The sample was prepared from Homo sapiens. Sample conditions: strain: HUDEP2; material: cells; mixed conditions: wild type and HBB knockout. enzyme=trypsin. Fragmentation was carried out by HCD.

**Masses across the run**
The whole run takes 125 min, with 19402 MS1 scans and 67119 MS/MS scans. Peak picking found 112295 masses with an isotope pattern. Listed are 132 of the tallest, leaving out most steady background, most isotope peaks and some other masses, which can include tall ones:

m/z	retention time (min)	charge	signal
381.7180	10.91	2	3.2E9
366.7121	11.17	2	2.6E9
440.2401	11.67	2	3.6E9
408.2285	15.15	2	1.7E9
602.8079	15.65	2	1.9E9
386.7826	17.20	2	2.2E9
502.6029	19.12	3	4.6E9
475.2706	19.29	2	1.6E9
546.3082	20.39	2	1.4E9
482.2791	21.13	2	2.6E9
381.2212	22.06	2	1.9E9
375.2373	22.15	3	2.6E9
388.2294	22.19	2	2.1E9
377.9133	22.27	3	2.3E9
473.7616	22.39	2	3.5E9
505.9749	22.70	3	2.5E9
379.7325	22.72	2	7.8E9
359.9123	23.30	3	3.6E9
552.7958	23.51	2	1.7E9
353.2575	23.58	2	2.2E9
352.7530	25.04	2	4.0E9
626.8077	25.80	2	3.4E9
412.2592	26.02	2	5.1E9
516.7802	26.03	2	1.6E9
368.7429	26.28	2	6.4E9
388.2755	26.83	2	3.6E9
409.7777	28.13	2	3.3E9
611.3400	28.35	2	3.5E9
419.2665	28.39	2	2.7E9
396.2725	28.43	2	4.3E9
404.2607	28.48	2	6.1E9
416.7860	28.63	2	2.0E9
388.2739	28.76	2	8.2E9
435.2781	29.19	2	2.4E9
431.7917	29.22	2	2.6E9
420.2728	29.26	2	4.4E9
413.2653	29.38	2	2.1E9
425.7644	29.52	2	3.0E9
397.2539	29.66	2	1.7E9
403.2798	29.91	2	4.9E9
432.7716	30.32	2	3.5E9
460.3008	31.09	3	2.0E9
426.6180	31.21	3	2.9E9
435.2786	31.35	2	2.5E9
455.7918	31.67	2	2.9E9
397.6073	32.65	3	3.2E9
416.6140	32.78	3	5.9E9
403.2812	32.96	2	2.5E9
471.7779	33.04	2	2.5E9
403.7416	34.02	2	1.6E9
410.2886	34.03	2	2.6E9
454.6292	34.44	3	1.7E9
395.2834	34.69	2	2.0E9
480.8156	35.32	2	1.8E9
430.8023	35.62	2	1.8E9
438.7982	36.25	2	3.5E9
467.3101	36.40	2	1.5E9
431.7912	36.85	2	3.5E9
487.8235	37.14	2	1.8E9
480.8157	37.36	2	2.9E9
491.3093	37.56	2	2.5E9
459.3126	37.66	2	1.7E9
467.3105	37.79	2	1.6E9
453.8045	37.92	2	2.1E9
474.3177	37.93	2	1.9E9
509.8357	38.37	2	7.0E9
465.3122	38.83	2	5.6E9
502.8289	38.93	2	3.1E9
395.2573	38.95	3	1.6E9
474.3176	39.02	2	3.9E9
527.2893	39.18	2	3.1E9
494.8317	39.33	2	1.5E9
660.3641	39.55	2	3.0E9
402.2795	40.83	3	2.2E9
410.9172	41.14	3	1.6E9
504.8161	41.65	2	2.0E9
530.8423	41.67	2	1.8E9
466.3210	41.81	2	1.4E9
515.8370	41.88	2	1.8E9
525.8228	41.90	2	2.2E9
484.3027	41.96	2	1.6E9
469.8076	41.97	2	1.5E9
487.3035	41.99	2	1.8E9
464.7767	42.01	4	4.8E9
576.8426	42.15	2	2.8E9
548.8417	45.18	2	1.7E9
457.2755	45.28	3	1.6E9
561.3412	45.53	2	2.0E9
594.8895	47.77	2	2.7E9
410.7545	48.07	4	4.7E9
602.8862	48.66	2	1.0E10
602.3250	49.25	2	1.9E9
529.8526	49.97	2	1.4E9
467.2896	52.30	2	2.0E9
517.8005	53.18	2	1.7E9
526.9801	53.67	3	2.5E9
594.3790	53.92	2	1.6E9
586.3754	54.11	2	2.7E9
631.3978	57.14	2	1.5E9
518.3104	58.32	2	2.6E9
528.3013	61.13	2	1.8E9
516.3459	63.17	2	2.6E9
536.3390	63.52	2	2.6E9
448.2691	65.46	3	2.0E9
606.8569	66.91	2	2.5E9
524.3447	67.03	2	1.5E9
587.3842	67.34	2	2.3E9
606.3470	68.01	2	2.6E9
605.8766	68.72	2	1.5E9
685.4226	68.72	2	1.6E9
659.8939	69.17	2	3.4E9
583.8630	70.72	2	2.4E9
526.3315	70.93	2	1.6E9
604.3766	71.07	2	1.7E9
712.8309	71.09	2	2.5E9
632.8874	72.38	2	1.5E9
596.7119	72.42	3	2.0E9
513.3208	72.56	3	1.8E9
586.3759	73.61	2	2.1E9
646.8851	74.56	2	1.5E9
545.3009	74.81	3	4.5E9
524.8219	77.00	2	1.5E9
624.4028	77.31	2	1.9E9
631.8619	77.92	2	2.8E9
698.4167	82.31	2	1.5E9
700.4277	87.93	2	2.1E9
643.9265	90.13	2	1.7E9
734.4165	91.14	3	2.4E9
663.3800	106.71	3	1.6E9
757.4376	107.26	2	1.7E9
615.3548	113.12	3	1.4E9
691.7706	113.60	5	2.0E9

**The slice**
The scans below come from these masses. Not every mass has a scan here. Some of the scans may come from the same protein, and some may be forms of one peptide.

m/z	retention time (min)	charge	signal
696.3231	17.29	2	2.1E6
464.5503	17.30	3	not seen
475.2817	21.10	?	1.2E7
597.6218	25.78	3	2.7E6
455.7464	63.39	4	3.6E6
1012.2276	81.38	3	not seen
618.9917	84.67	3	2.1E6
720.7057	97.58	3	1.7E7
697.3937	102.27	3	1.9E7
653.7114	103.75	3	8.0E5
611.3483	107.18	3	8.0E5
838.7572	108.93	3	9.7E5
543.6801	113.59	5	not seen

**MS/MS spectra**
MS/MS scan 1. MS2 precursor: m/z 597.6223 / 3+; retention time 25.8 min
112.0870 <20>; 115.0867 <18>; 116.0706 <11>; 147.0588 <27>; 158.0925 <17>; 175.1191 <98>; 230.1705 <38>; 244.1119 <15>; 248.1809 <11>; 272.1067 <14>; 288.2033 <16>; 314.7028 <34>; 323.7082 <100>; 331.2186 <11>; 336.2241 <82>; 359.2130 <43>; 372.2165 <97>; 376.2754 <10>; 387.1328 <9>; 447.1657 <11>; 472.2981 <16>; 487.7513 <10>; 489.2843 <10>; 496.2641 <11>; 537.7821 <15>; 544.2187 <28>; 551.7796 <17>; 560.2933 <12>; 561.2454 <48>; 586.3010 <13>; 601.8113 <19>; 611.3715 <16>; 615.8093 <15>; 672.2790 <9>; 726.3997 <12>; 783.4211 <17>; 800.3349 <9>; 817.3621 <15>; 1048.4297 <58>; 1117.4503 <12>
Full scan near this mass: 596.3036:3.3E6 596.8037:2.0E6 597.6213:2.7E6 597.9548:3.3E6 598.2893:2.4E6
Matched peaks: imm. R-NH3 at 112.0870; y1-NH3 at 158.0925; y1 at 175.1191; tag ion at 230.1705; int(PC[+71.0371]-CO) at 244.1119; int(PC[+71.0371]) at 272.1067; b3 2+ at 314.7028; a1 at 331.2186; b1 at 359.2130; b4 2+ at 372.2165; int(PC[+71.0371]D) at 387.1328; y3-NH3 at 447.1657; b2 at 472.2981; b6 2+ at 487.7513; y4-NH3 at 544.2187; b7 2+ at 551.7796; y4 at 561.2454; b3-NH3 at 611.3715; b8 2+ at 615.8093; y5-NH3 at 672.2790; b4-NH3 at 726.3997; b5-NH3 at 783.4211; y6-NH3 at 800.3349; y6 at 817.3621; y8 at 1048.4297
Candidates, best first:
1. [+229.1629]-EIRN[+0.9840]GC[+71.0371]QQPC[+71.0371]DR [highly likely, 90%]
Source protein: C-Maf-inducing protein (CMIP, Q8IY22)

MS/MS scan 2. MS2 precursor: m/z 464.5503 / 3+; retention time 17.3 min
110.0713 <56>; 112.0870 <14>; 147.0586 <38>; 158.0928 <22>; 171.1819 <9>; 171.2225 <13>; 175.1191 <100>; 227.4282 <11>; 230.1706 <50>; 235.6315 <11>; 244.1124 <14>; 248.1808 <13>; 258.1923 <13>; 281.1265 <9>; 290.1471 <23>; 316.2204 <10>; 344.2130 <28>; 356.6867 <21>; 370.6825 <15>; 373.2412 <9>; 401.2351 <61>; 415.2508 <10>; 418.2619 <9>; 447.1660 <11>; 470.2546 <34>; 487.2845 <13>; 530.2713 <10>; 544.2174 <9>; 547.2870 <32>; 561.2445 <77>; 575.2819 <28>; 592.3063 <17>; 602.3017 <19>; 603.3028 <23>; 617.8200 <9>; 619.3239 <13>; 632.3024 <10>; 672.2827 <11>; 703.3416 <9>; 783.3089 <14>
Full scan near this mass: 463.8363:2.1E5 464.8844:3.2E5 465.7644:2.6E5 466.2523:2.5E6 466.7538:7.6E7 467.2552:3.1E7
Matched peaks: imm. R-NH3 at 112.0870; y1-NH3 at 158.0928; y1 at 175.1191; tag ion at 230.1706; y4 2+ at 281.1265; y2 at 290.1471; a1 at 316.2204; b1 at 344.2130; a2 at 373.2412; b2 at 401.2351; y3-NH3 at 447.1660; y4-NH3 at 544.2174; a3 at 547.2870; y4 at 561.2445; b3 at 575.2819; y5-NH3 at 672.2827; b4 at 703.3416
Candidates, best first:
1. [+229.1629]-NGC[+71.0371]QQPC[+71.0371]DR [highly likely, 90%]
Source protein: C-Maf-inducing protein (CMIP, Q8IY22)

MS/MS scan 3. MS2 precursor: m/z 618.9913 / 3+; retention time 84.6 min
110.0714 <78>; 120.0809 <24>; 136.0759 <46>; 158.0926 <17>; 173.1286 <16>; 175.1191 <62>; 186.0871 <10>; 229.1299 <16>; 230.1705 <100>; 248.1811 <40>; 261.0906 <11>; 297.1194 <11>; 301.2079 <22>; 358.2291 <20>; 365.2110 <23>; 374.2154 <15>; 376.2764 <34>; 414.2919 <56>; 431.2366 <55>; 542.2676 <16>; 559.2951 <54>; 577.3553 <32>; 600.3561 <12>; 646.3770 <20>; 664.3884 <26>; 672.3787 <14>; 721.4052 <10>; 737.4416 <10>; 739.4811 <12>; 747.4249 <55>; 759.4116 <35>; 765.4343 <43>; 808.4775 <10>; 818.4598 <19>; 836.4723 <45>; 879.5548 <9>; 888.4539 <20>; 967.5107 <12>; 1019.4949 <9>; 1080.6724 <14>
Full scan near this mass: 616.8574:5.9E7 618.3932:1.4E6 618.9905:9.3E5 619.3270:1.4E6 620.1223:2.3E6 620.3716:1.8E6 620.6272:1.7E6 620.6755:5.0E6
Matched peaks: imm. Y at 136.0759; y1-NH3 at 158.0926; y1 at 175.1191; int(QG) at 186.0871; y2-NH3 at 229.1299; tag ion at 230.1705; int(ME) at 261.0906; b1 at 301.2079; y4 at 374.2154; b2 at 414.2919; y5 at 431.2366; y6-NH3 at 542.2676; y6 at 559.2951; b3 at 577.3553; b4-H2O at 646.3770; b4 at 664.3884; y7 at 672.3787; a5 at 737.4416; b5-H2O at 747.4249; y8 at 759.4116; b5 at 765.4343; a6 at 808.4775; b6-H2O at 818.4598; b6 at 836.4723; y9 at 888.4539; b7 at 967.5107; y10 at 1019.4949
Candidates, best first:
1. [+229.1629]-ALYSTAMESIQGGAAR [almost certain, 99%]
Source protein: Phosphatidylinositol 4-phosphate 5-kinase type-1 gamma (PIP5K1C, O60331)

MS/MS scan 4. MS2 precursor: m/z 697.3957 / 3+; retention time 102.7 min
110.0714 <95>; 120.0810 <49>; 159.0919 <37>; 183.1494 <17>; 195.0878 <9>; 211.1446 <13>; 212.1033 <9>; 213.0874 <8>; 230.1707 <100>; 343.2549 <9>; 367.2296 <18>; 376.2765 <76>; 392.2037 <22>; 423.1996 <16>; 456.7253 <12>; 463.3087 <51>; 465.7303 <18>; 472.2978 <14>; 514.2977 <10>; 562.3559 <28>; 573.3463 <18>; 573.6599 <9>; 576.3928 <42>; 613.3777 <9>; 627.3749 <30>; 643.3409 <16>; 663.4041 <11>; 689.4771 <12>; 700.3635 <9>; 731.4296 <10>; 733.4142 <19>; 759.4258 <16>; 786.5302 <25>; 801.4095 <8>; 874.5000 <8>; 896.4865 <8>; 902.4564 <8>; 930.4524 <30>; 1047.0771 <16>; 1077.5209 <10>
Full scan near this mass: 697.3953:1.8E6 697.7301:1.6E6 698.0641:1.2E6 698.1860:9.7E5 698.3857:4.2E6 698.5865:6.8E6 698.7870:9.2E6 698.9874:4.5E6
Matched peaks: imm. H at 110.0714; imm. F at 120.0810; int(PL-CO) at 183.1494; int(PL) at 211.1446; int(NP) at 212.1033; tag ion at 230.1707; b1 at 367.2296; y1 at 376.2765; b5-H2O 2+ at 392.2037; b6-H2O 2+ at 456.7253; y2 at 463.3087; b6 2+ at 465.7303; b2 at 514.2977; y3 at 576.3928; b3 at 643.3409; y4 at 689.4771; b4 at 700.3635; y5 at 786.5302; b5 at 801.4095; a6 at 902.4564; b6 at 930.4524; b7 at 1077.5209
Candidates, best first:
1. [+229.1629]-HFEGTEFLNPLISK[+229.1629] [almost certain, 99%]
Source protein: Isoform 2 of YY1-associated protein 1 (YY1AP1, Q9H869-2) (or a close relative)

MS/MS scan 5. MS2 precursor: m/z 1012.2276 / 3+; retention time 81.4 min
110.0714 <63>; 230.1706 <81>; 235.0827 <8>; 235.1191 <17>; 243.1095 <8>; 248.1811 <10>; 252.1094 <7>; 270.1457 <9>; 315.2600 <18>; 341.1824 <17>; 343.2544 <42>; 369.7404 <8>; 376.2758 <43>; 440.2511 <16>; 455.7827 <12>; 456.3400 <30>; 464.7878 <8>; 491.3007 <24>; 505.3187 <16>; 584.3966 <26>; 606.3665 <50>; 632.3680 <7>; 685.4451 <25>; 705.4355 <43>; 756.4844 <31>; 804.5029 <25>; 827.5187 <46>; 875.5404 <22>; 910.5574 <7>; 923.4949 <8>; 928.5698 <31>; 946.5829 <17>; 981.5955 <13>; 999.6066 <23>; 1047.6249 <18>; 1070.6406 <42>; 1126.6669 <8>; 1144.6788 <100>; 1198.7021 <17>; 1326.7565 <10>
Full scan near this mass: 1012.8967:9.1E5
Matched peaks: imm. H at 110.0714; tag ion at 230.1706; int(HP) at 235.1191; int(QGG) at 243.1095; int(NH) at 252.1094; int(PTA) at 270.1457; a1 at 315.2600; int(PTAA) at 341.1824; b1 at 343.2544; y1 at 376.2758; int(PTAAV) at 440.2511; b2 at 456.3400; y7-H2O 2+ at 464.7878; y2 at 505.3187; b3 at 584.3966; y3 at 606.3665; y10-H2O 2+ at 632.3680; b4 at 685.4451; y4 at 705.4355; b5 at 756.4844; y5 at 804.5029; b6 at 827.5187; y6 at 875.5404; b7-H2O at 910.5574; b7 at 928.5698; y7 at 946.5829; b8-H2O at 981.5955; b8 at 999.6066; y8 at 1047.6249; b9 at 1070.6406; y9-H2O at 1126.6669; y9 at 1144.6788; b10 at 1198.7021; b11 at 1326.7565
Candidates, best first:
1. [+229.1629]-LLQTAATAAQQGGQANHPTAAVVTEK[+229.1629] [almost certain, 99%]
Source protein: Signal transducer and activator of transcription 3 (STAT3, P40763)

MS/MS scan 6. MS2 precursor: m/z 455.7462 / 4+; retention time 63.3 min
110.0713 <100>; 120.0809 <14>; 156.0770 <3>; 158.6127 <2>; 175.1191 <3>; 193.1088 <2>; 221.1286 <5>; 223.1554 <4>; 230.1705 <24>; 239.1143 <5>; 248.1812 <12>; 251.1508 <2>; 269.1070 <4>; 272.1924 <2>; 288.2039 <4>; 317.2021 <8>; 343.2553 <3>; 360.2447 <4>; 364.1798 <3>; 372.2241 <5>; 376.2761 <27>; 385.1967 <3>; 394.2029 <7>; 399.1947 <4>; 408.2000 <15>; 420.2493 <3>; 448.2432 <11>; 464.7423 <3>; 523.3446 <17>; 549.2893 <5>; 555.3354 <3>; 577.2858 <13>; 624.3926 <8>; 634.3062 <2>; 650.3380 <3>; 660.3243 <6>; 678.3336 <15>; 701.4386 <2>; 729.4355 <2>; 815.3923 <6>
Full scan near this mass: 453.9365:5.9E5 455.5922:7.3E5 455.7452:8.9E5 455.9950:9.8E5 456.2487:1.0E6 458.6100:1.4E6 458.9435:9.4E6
Matched peaks: imm. H at 110.0713; imm. F at 120.0809; int(HI-CO) at 223.1554; tag ion at 230.1705; int(TH) at 239.1143; int(HI) at 251.1508; int(MH) at 269.1070; b1 at 317.2021; y4-H2O 2+ at 372.2241; y1 at 376.2761; b5-H2O 2+ at 399.1947; b5 2+ at 408.2000; a2 at 420.2493; b2 at 448.2432; b6 2+ at 464.7423; y2 at 523.3446; a3 at 549.2893; b3 at 577.2858; y3 at 624.3926; a4 at 650.3380; b4-H2O at 660.3243; b4 at 678.3336; b5 at 815.3923
Candidates, best first:
1. [+229.1629]-SMETHIMHTFK[+229.1629] [almost certain, 99%]
Source protein: Riboflavin kinase (RFK, Q969G6)

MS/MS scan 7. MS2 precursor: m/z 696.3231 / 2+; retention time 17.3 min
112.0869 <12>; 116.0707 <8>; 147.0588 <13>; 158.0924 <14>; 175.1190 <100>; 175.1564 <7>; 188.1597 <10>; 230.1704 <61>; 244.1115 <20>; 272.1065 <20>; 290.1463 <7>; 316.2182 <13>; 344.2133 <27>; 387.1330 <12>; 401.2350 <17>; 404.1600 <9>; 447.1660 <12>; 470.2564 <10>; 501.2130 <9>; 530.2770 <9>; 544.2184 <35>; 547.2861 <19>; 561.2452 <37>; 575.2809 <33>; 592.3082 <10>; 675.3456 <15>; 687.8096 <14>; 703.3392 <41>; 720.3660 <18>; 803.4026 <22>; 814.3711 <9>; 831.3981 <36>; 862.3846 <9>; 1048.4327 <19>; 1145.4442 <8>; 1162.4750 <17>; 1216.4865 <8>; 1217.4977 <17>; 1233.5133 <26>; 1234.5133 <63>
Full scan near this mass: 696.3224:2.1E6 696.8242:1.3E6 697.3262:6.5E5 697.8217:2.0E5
The same neutral mass as scan 2, at another charge and at about the same time. Recurring here: that scan's b1, b2, b3, b4, y1, y2 and y4.
Matched peaks: imm. R-NH3 at 112.0869; y1-NH3 at 158.0924; y1 at 175.1190; tag ion at 230.1704; int(PC[+71.0371]-CO) at 244.1115; int(PC[+71.0371]) at 272.1065; y2 at 290.1463; a1 at 316.2182; b1 at 344.2133; int(PC[+71.0371]D) at 387.1330; b2 at 401.2350; y3-NH3 at 447.1660; y4-NH3 at 544.2184; a3 at 547.2861; y4 at 561.2452; b3 at 575.2809; a4 at 675.3456; prec-NH3 2+ at 687.8096; b4 at 703.3392; a5 at 803.4026; b5-NH3 at 814.3711; b5 at 831.3981; y8 at 1048.4327
Candidates, best first:
1. [+229.1629]-NGC[+71.0371]QQPC[+71.0371]DR [highly likely, 90%]
Source protein: C-Maf-inducing protein (CMIP, Q8IY22)

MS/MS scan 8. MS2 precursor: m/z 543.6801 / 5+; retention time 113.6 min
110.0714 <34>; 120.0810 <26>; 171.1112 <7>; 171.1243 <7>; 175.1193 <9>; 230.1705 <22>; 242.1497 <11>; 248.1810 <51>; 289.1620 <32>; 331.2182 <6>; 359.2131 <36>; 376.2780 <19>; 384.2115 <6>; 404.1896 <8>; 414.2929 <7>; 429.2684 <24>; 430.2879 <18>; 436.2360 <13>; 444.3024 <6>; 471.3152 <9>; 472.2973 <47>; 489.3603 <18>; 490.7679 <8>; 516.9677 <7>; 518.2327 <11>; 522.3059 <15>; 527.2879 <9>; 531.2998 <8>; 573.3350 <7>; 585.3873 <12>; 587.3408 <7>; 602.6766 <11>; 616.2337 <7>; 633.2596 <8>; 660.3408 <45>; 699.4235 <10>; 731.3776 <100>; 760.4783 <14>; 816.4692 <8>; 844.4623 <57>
Matched peaks: none
Candidates, best first: not identified

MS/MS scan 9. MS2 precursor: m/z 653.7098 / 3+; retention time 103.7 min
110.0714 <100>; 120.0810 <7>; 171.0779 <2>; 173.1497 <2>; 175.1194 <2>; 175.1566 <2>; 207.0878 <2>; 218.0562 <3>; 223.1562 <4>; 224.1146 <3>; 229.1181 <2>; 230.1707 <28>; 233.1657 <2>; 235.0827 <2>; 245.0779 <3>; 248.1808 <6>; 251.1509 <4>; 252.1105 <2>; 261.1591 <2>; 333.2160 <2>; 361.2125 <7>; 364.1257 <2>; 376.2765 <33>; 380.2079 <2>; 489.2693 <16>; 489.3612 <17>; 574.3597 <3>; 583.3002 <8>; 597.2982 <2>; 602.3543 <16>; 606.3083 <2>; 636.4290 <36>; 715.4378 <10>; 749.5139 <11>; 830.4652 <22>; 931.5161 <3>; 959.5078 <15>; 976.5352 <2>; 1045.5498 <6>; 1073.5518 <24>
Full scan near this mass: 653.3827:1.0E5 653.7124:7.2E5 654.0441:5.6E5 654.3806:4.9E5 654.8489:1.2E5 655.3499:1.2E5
Matched peaks: imm. H at 110.0714; imm. F at 120.0810; int(HL-CO) at 223.1562; int(NH-CO) at 224.1146; int(LD) at 229.1181; tag ion at 230.1707; int(LF-CO) at 233.1657; int(DE) at 245.0779; int(HL) at 251.1509; int(NH) at 252.1105; int(LF) at 261.1591; a1 at 333.2160; b1 at 361.2125; y1 at 376.2765; b2 at 489.2693; y2 at 489.3612; a3 at 574.3597; b8-NH3 2+ at 597.2982; b3 at 602.3543; y3 at 636.4290; b4 at 715.4378; y4 at 749.5139; b5 at 830.4652; a6 at 931.5161; b6 at 959.5078; a7 at 1045.5498; b7 at 1073.5518
Candidates, best first:
1. [+229.1629]-MQLLDENHLFIK[+229.1629] [almost certain, 99%]
Source protein: DET1 homolog (DET1, Q7L5Y6)

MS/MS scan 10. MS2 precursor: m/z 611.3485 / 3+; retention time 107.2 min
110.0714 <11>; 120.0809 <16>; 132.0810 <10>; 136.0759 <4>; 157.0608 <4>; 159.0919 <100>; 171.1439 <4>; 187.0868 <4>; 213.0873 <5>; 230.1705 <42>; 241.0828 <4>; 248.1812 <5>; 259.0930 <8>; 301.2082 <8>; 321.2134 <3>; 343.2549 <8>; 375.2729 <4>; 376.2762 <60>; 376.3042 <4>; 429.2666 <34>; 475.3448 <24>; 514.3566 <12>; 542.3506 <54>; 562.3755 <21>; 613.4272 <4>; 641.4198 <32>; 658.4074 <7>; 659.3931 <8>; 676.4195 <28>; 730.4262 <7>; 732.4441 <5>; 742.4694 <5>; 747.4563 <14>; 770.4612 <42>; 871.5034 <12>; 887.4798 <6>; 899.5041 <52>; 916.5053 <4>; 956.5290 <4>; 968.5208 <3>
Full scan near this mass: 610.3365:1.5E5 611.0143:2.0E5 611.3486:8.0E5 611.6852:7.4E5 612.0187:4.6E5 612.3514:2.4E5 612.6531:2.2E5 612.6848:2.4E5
Matched peaks: imm. W at 159.0919; tag ion at 230.1705; int(EE-H2O) at 241.0828; int(EE) at 259.0930; b1 at 301.2082; y1 at 376.2762; b2 at 429.2666; y2 at 475.3448; a3 at 514.3566; b3 at 542.3506; y3 at 562.3755; a4 at 613.4272; b4 at 641.4198; y4-H2O at 658.4074; y4-NH3 at 659.3931; y4 at 676.4195; y5-NH3 at 730.4262; a5 at 742.4694; y5 at 747.4563; b5 at 770.4612; b6 at 899.5041; y6-NH3 at 916.5053
Candidates, best first:
1. [+229.1629]-AQLVEEWANSVK[+229.1629] [almost certain, 99%]
Source protein: Neuroserpin (SERPINI1, Q99574)

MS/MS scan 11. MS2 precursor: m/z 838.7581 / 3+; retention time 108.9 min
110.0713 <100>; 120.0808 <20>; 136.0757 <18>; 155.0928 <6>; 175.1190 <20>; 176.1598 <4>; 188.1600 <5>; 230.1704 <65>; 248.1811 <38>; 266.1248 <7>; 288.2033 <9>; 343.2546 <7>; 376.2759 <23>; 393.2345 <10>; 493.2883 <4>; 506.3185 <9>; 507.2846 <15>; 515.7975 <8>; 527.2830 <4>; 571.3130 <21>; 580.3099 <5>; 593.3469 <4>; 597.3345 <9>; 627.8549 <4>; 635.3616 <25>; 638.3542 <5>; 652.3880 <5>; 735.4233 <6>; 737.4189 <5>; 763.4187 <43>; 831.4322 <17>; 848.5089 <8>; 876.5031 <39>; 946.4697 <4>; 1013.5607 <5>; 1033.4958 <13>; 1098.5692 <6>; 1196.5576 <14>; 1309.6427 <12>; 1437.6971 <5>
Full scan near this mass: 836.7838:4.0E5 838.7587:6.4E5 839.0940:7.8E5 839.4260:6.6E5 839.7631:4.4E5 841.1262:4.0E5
Matched peaks: imm. H at 110.0713; imm. F at 120.0808; imm. Y at 136.0757; y1 at 175.1190; tag ion at 230.1704; int(HQ) at 266.1248; y2 at 288.2033; b1 at 393.2345; b2 at 506.3185; b6 2+ at 507.2846; b7 2+ at 571.3130; y5-CH4SO at 597.3345; b8 2+ at 627.8549; b3 at 635.3616; a4 at 735.4233; b4 at 763.4187; y7-CH4SO at 831.4322; a5 at 848.5089; b5 at 876.5031; y8-CH4SO at 946.4697; b6 at 1013.5607; y9-CH4SO at 1033.4958; y10-CH4SO at 1196.5576; y11-CH4SO at 1309.6427; y12-CH4SO at 1437.6971
Candidates, best first:
1. [+229.1629]-YLEQLHQLYSDSFPM[+15.9949]ELR [almost certain, 99%]
Source protein: Signal transducer and activator of transcription 3 (STAT3, P40763)

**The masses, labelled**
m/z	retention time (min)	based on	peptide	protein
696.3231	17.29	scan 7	[+229.1629]-NGC[+71.0371]QQPC[+71.0371]DR	CMIP
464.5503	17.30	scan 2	[+229.1629]-NGC[+71.0371]QQPC[+71.0371]DR	CMIP
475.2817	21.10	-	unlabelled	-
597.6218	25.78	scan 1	[+229.1629]-EIRN[+0.9840]GC[+71.0371]QQPC[+71.0371]DR	CMIP
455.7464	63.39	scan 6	[+229.1629]-SMETHIMHTFK[+229.1629]	RFK
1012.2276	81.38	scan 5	[+229.1629]-LLQTAATAAQQGGQANHPTAAVVTEK[+229.1629]	STAT3
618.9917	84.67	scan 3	[+229.1629]-ALYSTAMESIQGGAAR	PIP5K1C
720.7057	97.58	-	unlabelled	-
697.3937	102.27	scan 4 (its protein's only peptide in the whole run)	[+229.1629]-HFEGTEFLNPLISK[+229.1629]	YY1AP1 (or a close relative) (rests on one peptide)
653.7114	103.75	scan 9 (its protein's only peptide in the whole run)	[+229.1629]-MQLLDENHLFIK[+229.1629]	DET1 (rests on one peptide)
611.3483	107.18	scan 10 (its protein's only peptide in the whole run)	[+229.1629]-AQLVEEWANSVK[+229.1629]	SERPINI1 (rests on one peptide)
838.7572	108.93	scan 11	[+229.1629]-YLEQLHQLYSDSFPM[+15.9949]ELR	STAT3
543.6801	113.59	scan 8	unlabelled	-

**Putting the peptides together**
- Scans 1, 2 and 7: 2 peptides of C-Maf-inducing protein (CMIP, Q8IY22). These scans cover residues 354-365 of its 773 residues.
- Scans 5 and 11: 2 peptides of Signal transducer and activator of transcription 3 (STAT3, P40763). These scans cover residues 14-31 and 115-140 of its 770 residues.